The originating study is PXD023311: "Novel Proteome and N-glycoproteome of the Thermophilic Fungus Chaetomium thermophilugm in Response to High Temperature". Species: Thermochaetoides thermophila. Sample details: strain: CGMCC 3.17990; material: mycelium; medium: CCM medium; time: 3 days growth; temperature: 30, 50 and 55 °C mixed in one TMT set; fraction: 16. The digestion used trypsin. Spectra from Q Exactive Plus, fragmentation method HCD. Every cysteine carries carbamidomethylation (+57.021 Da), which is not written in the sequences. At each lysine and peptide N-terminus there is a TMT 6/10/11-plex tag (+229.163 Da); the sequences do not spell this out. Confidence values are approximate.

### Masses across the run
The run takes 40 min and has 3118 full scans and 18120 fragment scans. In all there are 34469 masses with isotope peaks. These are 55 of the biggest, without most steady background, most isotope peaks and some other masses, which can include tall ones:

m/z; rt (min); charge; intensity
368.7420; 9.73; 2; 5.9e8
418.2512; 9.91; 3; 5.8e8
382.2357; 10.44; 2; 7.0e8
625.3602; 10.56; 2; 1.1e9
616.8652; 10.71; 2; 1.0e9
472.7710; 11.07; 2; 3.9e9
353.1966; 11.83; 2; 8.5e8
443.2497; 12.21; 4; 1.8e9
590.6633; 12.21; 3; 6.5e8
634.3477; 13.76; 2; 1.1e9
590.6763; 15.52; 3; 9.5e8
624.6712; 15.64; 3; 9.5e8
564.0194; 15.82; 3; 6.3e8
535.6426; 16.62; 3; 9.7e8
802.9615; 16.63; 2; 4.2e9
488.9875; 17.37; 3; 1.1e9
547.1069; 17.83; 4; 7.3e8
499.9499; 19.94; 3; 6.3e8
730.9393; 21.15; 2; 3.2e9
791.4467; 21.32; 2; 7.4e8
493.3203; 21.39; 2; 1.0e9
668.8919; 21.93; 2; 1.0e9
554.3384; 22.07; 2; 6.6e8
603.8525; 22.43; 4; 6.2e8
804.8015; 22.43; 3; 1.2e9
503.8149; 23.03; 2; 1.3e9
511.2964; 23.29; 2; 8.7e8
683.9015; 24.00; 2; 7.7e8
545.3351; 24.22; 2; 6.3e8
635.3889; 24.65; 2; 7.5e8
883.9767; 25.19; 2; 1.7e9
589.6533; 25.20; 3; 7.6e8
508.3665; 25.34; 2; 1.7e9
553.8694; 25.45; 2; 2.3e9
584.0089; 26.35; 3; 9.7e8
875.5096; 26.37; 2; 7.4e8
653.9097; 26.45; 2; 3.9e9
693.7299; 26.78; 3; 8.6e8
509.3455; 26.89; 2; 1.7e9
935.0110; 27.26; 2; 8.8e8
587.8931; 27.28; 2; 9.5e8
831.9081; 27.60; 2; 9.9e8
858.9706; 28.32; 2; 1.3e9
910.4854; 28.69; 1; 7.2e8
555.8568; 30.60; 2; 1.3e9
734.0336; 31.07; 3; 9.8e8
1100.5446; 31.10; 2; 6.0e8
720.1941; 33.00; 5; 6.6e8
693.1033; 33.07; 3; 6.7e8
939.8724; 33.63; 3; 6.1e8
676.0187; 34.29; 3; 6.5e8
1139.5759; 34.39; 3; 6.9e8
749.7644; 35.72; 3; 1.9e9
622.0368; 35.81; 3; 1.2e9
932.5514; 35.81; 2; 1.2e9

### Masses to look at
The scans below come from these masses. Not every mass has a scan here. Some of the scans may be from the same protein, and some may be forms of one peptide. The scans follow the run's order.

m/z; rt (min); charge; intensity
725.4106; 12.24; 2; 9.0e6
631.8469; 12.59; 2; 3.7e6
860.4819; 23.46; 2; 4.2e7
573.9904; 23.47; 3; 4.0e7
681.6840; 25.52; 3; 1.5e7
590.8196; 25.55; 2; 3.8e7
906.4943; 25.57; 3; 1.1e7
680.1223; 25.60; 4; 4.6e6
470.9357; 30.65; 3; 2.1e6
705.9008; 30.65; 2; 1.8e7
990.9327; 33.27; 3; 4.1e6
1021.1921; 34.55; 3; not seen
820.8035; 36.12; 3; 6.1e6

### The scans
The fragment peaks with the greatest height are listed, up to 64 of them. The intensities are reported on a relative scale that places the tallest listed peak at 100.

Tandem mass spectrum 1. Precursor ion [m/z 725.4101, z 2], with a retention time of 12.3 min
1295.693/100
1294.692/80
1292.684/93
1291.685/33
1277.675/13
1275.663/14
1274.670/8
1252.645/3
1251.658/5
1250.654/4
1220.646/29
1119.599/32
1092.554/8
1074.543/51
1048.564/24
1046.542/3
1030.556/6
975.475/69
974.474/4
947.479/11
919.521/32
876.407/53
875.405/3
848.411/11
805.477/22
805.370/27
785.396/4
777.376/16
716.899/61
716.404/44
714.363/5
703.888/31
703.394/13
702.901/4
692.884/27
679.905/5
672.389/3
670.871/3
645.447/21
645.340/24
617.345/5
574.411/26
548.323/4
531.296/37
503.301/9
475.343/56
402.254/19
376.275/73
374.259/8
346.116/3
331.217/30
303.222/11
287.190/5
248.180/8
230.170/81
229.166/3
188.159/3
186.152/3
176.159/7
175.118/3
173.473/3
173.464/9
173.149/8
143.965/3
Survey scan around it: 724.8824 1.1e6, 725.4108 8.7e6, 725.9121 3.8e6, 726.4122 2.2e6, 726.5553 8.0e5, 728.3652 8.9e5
Interpreted peaks:
| m/z | ion |
|---|---|
| 376.275 | y_1 |
| 475.343 | y_2 |
| 574.411 | y_3 |
| 645.447 | y_4 |
| 805.477 | y_5 |
| 919.521 | y_6 |
| 1048.564 | y_7 |
| 1119.599 | y_8 |
| 331.217 | b_1 |
| 402.254 | b_2 |
| 531.296 | b_3 |
| 645.340 | b_4 |
| 805.370 | b_5 |
| 876.407 | b_6 |
| 975.475 | b_7 |
| 1074.543 | b_8 |
| 1030.556 | y_7-H2O |
| 303.222 | a_1 |
| 374.259 | a_2 |
| 503.301 | a_3 |
| 617.345 | a_4 |
| 777.376 | a_5 |
| 848.411 | a_6 |
| 947.479 | a_7 |
| 1046.542 | a_8 |
| 716.404 | precursor-H2O^2 |
| 716.899 | precursor-NH3^2 |
| 346.116 | internal-NCA |
| 230.170 | cleaved tag |
Peptide candidates:
1) TAENCAVVK, 99%

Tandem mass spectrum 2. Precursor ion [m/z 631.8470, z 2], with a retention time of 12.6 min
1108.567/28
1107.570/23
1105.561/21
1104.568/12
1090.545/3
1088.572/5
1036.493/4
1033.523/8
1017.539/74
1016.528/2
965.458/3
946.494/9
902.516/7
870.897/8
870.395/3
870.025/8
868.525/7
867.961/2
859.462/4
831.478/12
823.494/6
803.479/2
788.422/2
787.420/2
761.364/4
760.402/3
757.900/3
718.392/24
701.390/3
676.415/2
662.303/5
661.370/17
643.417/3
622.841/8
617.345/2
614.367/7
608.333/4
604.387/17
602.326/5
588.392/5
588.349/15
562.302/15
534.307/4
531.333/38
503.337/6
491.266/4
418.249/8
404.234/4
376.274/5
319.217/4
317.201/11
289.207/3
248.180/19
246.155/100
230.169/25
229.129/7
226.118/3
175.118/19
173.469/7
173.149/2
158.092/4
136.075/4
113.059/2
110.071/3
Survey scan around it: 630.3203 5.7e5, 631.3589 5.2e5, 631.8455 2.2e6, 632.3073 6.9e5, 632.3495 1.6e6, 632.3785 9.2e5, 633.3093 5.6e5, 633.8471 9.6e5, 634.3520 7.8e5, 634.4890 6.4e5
Interpreted peaks:
| m/z | ion |
|---|---|
| 175.118 | y_1 |
| 246.155 | y_2 |
| 602.326 | y_6 |
| 701.390 | y_7 |
| 859.462 | y_9 |
| 946.494 | y_10 |
| 317.201 | b_1 |
| 404.234 | b_2 |
| 491.266 | b_3 |
| 562.302 | b_4 |
| 661.370 | b_5 |
| 718.392 | b_6 |
| 831.478 | b_7 |
| 902.516 | b_8 |
| 1017.539 | b_9 |
| 1088.572 | b_10 |
| 158.092 | y_1-NH3 |
| 229.129 | y_2-NH3 |
| 289.207 | a_1 |
| 534.307 | a_4 |
| 803.479 | a_7 |
| 622.841 | precursor-H2O^2 |
| 230.169 | cleaved tag |
Peptide candidates:
1) SSSAVGLADAR, 99%

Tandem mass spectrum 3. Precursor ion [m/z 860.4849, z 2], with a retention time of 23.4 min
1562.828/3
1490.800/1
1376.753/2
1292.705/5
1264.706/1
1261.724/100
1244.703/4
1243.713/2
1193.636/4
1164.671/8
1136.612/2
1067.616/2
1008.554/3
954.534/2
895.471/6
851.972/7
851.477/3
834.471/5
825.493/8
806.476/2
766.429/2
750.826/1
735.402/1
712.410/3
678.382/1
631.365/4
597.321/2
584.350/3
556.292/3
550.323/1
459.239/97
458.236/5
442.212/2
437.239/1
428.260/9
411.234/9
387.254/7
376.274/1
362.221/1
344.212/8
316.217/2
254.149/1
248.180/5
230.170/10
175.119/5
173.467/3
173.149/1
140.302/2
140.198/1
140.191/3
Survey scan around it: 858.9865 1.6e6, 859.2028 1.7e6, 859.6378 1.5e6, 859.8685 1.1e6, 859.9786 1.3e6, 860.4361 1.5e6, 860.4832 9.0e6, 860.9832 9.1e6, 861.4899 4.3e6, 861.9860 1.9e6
Interpreted peaks:
| m/z | ion |
|---|---|
| 175.119 | y_1 |
| 428.260 | y_4 |
| 584.350 | y_6 |
| 712.410 | y_7 |
| 825.493 | y_8 |
| 954.534 | y_9 |
| 1067.616 | y_10 |
| 1164.671 | y_11 |
| 1261.724 | y_12 |
| 631.365 | y_12^2 |
| 1376.753 | y_13 |
| 344.212 | b_1 |
| 459.239 | b_2 |
| 556.292 | b_3 |
| 766.429 | b_5 |
| 895.471 | b_6 |
| 1008.554 | b_7 |
| 1136.612 | b_8 |
| 1193.636 | b_9 |
| 1292.705 | b_10 |
| 411.234 | y_4-NH3 |
| 1243.713 | y_12-H2O |
| 1244.703 | y_12-NH3 |
| 442.212 | b_2-NH3 |
| 316.217 | a_1 |
| 1264.706 | a_10 |
| 851.477 | precursor-H2O^2 |
| 851.972 | precursor-NH3^2 |
| 254.149 | internal-GVP |
| 437.239 | internal-PPLE |
| 550.323 | internal-PPLEL |
| 678.382 | internal-PPLELQ |
| 230.170 | cleaved tag |
Peptide candidates:
1) NDPPLELQGVPGVR, 99%

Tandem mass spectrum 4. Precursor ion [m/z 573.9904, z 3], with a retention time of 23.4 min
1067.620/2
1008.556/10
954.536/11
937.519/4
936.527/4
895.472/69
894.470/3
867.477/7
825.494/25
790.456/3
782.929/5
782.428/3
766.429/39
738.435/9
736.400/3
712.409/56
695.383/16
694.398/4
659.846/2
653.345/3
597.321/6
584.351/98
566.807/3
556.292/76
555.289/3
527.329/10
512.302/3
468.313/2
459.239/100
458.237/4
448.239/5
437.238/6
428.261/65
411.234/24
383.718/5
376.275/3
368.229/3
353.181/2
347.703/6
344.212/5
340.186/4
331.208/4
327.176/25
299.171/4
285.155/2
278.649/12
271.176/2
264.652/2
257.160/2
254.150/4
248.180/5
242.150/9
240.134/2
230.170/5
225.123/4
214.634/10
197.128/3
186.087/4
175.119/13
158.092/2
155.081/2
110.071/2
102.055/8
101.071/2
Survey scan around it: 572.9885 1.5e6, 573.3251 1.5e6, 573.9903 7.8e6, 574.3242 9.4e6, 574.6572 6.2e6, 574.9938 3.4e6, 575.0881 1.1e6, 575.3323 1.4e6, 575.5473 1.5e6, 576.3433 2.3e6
Same neutral mass as scan 3, in a different charge state and at about the same time. Shared peaks include scan 3's b_7, y_1, y_4, y_6, y_7, y_8, y_9 and y_10.
Interpreted peaks:
| m/z | ion |
|---|---|
| 175.119 | y_1 |
| 331.208 | y_3 |
| 428.261 | y_4 |
| 214.634 | y_4^2 |
| 527.329 | y_5 |
| 584.351 | y_6 |
| 712.409 | y_7 |
| 825.494 | y_8 |
| 954.536 | y_9 |
| 1067.620 | y_10 |
| 344.212 | b_1 |
| 459.239 | b_2 |
| 556.292 | b_3 |
| 653.345 | b_4 |
| 766.429 | b_5 |
| 895.472 | b_6 |
| 1008.556 | b_7 |
| 158.092 | y_1-NH3 |
| 257.160 | y_2-NH3 |
| 411.234 | y_4-NH3 |
| 695.383 | y_7-NH3 |
| 936.527 | y_9-H2O |
| 738.435 | a_5 |
| 867.477 | a_6 |
| 155.081 | internal-PG |
| 186.087 | internal-QG |
| 197.128 | internal-VP |
| 242.150 | internal-LQ |
| 254.150 | internal-GVP |
| 285.155 | internal-QGV |
| 299.171 | internal-LQG |
| 340.186 | internal-PLE |
| 437.238 | internal-PPLE |
| 101.071 | imm. Q |
| 102.055 | imm. E |
| 230.170 | cleaved tag |
Peptide candidates:
1) NDPPLELQGVPGVR, 99%

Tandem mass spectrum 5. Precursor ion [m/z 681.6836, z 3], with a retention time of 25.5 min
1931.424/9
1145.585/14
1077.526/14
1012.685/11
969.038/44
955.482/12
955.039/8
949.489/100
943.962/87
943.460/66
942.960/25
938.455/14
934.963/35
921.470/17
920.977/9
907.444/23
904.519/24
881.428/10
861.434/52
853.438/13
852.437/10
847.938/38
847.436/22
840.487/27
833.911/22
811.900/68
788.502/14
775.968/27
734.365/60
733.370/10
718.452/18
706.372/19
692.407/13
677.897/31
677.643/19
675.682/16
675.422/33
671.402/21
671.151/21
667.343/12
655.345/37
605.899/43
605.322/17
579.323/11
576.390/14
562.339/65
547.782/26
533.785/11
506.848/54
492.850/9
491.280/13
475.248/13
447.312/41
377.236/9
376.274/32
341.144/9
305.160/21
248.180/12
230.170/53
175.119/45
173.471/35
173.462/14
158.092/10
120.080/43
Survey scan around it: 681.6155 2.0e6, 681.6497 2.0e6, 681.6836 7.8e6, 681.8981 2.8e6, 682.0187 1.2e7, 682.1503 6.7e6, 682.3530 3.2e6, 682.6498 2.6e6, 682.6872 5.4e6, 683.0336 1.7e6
Interpreted peaks:
| m/z | ion |
|---|---|
| 175.119 | y_1 |
| 579.323 | y_5 |
| 692.407 | y_6 |
| 852.437 | y_7 |
| 949.489 | y_8 |
| 475.248 | y_8^2 |
| 655.345 | y_11^2 |
| 833.911 | y_14^2 |
| 377.236 | b_1 |
| 491.280 | b_2 |
| 605.322 | b_3 |
| 734.365 | b_4 |
| 881.428 | b_5 |
| 938.455 | b_6 |
| 547.782 | b_7^2 |
| 811.900 | b_12^2 |
| 861.434 | b_13^2 |
| 934.963 | b_14^2 |
| 158.092 | y_1-NH3 |
| 305.160 | y_2-NH3 |
| 1145.585 | y_10-NH3 |
| 1077.526 | b_7-NH3 |
| 706.372 | a_4 |
| 853.438 | a_5 |
| 675.682 | precursor-H2O^3 |
| 120.080 | imm. F |
| 230.170 | cleaved tag |
Peptide candidates:
1) FNNEFGRPCLTGVFR, 99%

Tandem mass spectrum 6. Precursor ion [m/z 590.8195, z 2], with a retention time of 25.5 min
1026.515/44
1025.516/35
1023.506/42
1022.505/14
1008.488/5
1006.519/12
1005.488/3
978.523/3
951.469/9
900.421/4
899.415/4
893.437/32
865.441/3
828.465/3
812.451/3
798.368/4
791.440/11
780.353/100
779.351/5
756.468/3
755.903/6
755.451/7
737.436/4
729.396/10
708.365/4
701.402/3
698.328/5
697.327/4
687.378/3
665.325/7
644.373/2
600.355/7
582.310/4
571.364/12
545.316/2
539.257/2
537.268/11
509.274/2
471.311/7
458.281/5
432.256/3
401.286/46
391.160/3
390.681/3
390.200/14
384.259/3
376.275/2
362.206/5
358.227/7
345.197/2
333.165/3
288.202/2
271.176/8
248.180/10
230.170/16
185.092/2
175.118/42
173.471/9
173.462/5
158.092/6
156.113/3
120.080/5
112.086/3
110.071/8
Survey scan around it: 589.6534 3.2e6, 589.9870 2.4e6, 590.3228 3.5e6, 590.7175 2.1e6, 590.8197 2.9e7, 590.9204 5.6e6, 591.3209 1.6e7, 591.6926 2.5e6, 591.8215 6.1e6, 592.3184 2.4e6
Interpreted peaks:
| m/z | ion |
|---|---|
| 175.118 | y_1 |
| 288.202 | y_2 |
| 401.286 | y_3 |
| 644.373 | y_5 |
| 791.440 | y_6 |
| 390.200 | b_1 |
| 537.268 | b_2 |
| 665.325 | b_3 |
| 780.353 | b_4 |
| 893.437 | b_5 |
| 1006.519 | b_6 |
| 158.092 | y_1-NH3 |
| 271.176 | y_2-NH3 |
| 384.259 | y_3-NH3 |
| 362.206 | a_1 |
| 509.274 | a_2 |
| 865.441 | a_5 |
| 978.523 | a_6 |
| 582.310 | precursor-NH3^2 |
| 391.160 | internal-FQD |
| 112.086 | imm. R-NH3 |
| 120.080 | imm. F |
| 230.170 | cleaved tag |
Peptide candidates:
1) CFQDLLR, 99%

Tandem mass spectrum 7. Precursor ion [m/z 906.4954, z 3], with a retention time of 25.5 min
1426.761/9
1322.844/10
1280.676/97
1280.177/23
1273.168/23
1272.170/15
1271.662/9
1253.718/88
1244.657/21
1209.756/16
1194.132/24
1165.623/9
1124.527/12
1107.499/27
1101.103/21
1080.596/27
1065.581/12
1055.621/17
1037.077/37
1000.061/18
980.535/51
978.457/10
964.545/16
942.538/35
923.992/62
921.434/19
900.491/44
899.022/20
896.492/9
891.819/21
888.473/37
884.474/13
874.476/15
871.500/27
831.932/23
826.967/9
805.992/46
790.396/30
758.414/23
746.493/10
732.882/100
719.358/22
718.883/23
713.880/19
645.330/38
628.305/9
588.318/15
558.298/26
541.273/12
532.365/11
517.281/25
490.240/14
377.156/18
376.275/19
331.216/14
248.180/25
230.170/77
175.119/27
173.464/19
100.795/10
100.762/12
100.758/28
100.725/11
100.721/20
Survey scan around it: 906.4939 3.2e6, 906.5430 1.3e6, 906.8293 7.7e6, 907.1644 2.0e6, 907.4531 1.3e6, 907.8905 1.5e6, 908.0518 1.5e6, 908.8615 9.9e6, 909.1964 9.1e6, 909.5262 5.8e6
Interpreted peaks:
| m/z | ion |
|---|---|
| 175.119 | y_1 |
| 558.298 | y_6 |
| 645.330 | y_7 |
| 758.414 | y_8 |
| 871.500 | y_9 |
| 942.538 | y_10 |
| 1055.621 | y_11 |
| 1253.718 | y_13 |
| 805.992 | y_14^2 |
| 899.022 | y_16^2 |
| 964.545 | y_17^2 |
| 1000.061 | y_18^2 |
| 1065.581 | y_19^2 |
| 1101.103 | y_20^2 |
| 1165.623 | y_21^2 |
| 1194.132 | y_22^2 |
| 331.216 | b_1 |
| 517.281 | b_3 |
| 588.318 | b_4 |
| 719.358 | b_5 |
| 790.396 | b_6 |
| 921.434 | b_7 |
| 978.457 | b_8 |
| 1107.499 | b_9 |
| 732.882 | b_10^2 |
| 831.932 | b_12^2 |
| 888.473 | b_13^2 |
| 923.992 | b_14^2 |
| 980.535 | b_15^2 |
| 1037.077 | b_16^2 |
| 1080.596 | b_17^2 |
| 1272.170 | b_22^2 |
| 541.273 | y_6-NH3 |
| 628.305 | y_7-NH3 |
| 900.491 | precursor-H2O^3 |
| 230.170 | cleaved tag |
Peptide candidates:
1) TGEAMAMGEKPTLALISPGASAR, 99%

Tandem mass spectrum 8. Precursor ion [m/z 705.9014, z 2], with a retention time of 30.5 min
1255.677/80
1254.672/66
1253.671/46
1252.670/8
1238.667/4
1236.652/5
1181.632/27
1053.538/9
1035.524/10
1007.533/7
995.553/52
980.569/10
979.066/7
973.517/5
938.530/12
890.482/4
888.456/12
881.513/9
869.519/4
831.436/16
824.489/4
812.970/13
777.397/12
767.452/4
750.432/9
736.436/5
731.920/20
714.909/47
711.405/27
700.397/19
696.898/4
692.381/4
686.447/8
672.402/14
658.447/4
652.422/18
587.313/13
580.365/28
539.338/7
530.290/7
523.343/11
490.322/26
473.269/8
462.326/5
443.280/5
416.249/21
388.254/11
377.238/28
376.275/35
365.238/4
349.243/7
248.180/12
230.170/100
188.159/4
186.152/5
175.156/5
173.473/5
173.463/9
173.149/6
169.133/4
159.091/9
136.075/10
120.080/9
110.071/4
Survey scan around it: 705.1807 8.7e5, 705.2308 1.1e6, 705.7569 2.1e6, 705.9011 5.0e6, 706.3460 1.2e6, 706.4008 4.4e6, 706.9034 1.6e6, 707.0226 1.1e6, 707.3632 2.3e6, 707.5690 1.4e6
Interpreted peaks:
| m/z | ion |
|---|---|
| 376.275 | y_1 |
| 523.343 | y_2 |
| 580.365 | y_3 |
| 711.405 | y_4 |
| 824.489 | y_5 |
| 881.513 | y_6 |
| 938.530 | y_7 |
| 995.553 | y_8 |
| 416.249 | b_1 |
| 473.269 | b_2 |
| 530.290 | b_3 |
| 587.313 | b_4 |
| 700.397 | b_5 |
| 831.436 | b_6 |
| 888.456 | b_7 |
| 1035.524 | b_8 |
| 388.254 | a_1 |
| 672.402 | a_5 |
| 1007.533 | a_8 |
| 696.898 | precursor-H2O^2 |
| 120.080 | imm. F |
| 159.091 | imm. W |
| 230.170 | cleaved tag |
Peptide candidates:
1) WGGGIMGFK, 99%

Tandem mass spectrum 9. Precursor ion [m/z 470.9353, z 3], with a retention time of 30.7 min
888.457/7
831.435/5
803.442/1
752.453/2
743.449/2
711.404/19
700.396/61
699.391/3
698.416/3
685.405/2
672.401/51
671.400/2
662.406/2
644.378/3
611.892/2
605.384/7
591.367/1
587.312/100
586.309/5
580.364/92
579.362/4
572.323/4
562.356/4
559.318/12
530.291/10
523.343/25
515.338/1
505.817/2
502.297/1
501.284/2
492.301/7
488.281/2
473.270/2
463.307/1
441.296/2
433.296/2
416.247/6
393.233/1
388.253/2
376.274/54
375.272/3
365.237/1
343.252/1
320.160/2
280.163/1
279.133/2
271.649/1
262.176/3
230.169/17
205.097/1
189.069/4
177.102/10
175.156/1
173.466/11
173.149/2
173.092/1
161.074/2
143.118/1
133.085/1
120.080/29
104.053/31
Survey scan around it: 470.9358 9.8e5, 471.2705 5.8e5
Same neutral mass as scan 8, in a different charge state and at about the same time. The peaks in common include that scan's b_4, b_5, b_6, b_7, y_1, y_2, y_3 and y_4.
Interpreted peaks:
| m/z | ion |
|---|---|
| 376.274 | y_1 |
| 523.343 | y_2 |
| 262.176 | y_2^2 |
| 580.364 | y_3 |
| 711.404 | y_4 |
| 416.247 | b_1 |
| 473.270 | b_2 |
| 530.291 | b_3 |
| 587.312 | b_4 |
| 700.396 | b_5 |
| 831.435 | b_6 |
| 888.457 | b_7 |
| 562.356 | y_3-H2O |
| 388.253 | a_1 |
| 502.297 | a_3 |
| 559.318 | a_4 |
| 672.401 | a_5 |
| 803.442 | a_6 |
| 161.074 | internal-MG-CO |
| 177.102 | internal-GF-CO |
| 189.069 | internal-MG |
| 205.097 | internal-GF |
| 104.053 | imm. M |
| 120.080 | imm. F |
| 230.169 | cleaved tag |
Peptide candidates:
1) WGGGIMGFK, 99%

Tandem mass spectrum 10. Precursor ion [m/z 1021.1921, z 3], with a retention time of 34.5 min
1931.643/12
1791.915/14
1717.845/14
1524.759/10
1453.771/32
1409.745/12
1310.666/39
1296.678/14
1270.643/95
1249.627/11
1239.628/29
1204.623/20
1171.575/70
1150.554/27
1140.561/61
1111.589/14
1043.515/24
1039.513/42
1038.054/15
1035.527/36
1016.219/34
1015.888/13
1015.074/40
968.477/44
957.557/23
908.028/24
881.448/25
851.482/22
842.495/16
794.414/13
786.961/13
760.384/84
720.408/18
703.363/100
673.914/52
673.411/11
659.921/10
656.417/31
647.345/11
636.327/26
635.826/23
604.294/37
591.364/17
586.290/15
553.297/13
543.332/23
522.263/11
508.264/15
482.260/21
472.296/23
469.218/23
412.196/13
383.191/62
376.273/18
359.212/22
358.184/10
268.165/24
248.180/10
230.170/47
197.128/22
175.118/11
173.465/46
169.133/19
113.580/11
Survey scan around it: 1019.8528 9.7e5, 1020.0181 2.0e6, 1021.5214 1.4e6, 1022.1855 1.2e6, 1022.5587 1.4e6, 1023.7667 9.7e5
Interpreted peaks:
| m/z | ion |
|---|---|
| 175.118 | y_1 |
| 647.345 | y_6 |
| 794.414 | y_7 |
| 881.448 | y_8 |
| 968.477 | y_9 |
| 1039.513 | y_10 |
| 1140.561 | y_11 |
| 1239.628 | y_12 |
| 1310.666 | y_13 |
| 1409.745 | y_14 |
| 1524.759 | y_15 |
| 1791.915 | y_18 |
| 604.294 | b_3 |
| 703.363 | b_4 |
| 760.384 | b_5 |
| 1043.515 | b_7 |
| 1171.575 | b_8 |
| 1270.643 | b_9 |
| 169.133 | internal-VP-CO |
| 197.128 | internal-VP |
| 268.165 | internal-PVA |
| 383.191 | internal-PVAD |
| 412.196 | internal-PWQ |
| 469.218 | internal-GPWQ |
| 482.260 | internal-PVADV |
| 553.297 | internal-PVADVA |
| 230.170 | cleaved tag |
Peptide candidates:
1) DQMVGPWQVPVADVAVTASSFNLTGSR, 99%

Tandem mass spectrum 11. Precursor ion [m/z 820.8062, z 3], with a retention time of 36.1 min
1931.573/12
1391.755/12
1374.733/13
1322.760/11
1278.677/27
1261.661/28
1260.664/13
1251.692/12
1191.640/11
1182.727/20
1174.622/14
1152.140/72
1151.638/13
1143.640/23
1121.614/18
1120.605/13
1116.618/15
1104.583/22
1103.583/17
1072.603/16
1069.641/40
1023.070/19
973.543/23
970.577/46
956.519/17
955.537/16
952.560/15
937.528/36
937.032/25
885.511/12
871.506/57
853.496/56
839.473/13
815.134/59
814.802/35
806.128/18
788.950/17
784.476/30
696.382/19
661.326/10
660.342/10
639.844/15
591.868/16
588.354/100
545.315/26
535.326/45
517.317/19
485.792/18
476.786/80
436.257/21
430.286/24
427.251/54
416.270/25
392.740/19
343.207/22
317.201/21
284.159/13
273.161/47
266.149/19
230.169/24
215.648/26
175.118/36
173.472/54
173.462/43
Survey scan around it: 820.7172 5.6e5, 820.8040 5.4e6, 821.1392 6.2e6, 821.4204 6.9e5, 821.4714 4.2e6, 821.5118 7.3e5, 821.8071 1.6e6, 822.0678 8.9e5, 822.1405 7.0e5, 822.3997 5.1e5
Interpreted peaks:
| m/z | ion |
|---|---|
| 175.118 | y_1 |
| 430.286 | y_3 |
| 215.648 | y_3^2 |
| 545.315 | y_4 |
| 273.161 | y_4^2 |
| 660.342 | y_5 |
| 973.543 | y_8 |
| 1120.605 | y_9 |
| 1191.640 | y_10 |
| 1278.677 | y_11 |
| 639.844 | y_11^2 |
| 1391.755 | y_12 |
| 696.382 | y_12^2 |
| 937.032 | y_17^2 |
| 1023.070 | y_19^2 |
| 1072.603 | y_20^2 |
| 317.201 | b_1 |
| 416.270 | b_2 |
| 517.317 | b_3 |
| 588.354 | b_4 |
| 784.476 | b_6 |
| 871.506 | b_7 |
| 970.577 | b_8 |
| 1069.641 | b_9 |
| 1182.727 | b_10 |
| 1143.640 | b_20^2 |
| 955.537 | y_8-H2O |
| 956.519 | y_8-NH3 |
| 1103.583 | y_9-NH3 |
| 1174.622 | y_10-NH3 |
| 1260.664 | y_11-H2O |
| 1261.661 | y_11-NH3 |
| 1374.733 | y_12-NH3 |
| 853.496 | b_7-H2O |
| 952.560 | b_8-H2O |
| 814.802 | precursor-H2O^3 |
| 815.134 | precursor-NH3^3 |
| 266.149 | internal-PVS-H2O |
| 284.159 | internal-PVS |
| 230.169 | cleaved tag |
| 937.528 | y_17^2 iso1 |
| 1104.583 | y_9-NH3 iso1 |
| 1121.614 | y_9 iso1 |
Peptide candidates:
1) SVTAPVSVVISAFTLVDDVRR, 99%

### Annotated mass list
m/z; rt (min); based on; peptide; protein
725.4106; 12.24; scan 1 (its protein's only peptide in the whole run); TAENCAVVK; Endodeoxyribonuclease-like protein (G0RYK9) (rests on one peptide)
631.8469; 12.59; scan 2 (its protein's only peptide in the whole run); SSSAVGLADAR; Nitrogen regulatory protein areA GATA-like domain-containing protein (G0SEU8) (rests on one peptide)
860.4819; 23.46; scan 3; NDPPLELQGVPGVR; Arp2/3 complex 34 kDa subunit (G0RZM0)
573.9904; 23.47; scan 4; NDPPLELQGVPGVR; Arp2/3 complex 34 kDa subunit (G0RZM0)
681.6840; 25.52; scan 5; FNNEFGRPCLTGVFR; Phosphoribosylformylglycinamidine synthase (G0S4K1)
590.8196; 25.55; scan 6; CFQDLLR; Arp2/3 complex 34 kDa subunit (G0RZM0)
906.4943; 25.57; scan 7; TGEAMAMGEKPTLALISPGASAR; Phosphoribosylformylglycinamidine synthase (G0S4K1)
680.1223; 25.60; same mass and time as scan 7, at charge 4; TGEAMAMGEKPTLALISPGASAR; Phosphoribosylformylglycinamidine synthase (G0S4K1)
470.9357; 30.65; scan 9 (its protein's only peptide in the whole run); WGGGIMGFK; 60S ribosomal protein L8 (G0SAJ9) (rests on one peptide)
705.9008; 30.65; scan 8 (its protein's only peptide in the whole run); WGGGIMGFK; 60S ribosomal protein L8 (G0SAJ9) (rests on one peptide)
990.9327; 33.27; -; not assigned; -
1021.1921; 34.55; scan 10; DQMVGPWQVPVADVAVTASSFNLTGSR; Phosphoribosylformylglycinamidine synthase (G0S4K1)
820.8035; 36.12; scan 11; SVTAPVSVVISAFTLVDDVRR; Phosphoribosylformylglycinamidine synthase (G0S4K1)

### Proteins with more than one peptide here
- Scans 3, 4 and 6: 2 peptides of Arp2/3 complex 34 kDa subunit (CTHT_0003440, G0RZM0, Chaetomium thermophilum). These scans cover residues 59-65 and 218-231 of its 319 residues.
- Scans 5, 7, 10 and 11: 4 peptides of Phosphoribosylformylglycinamidine synthase (CTHT_0031290, G0S4K1, Chaetomium thermophilum). These scans cover residues 382-396, 695-744 and 830-850 of its 1355 residues.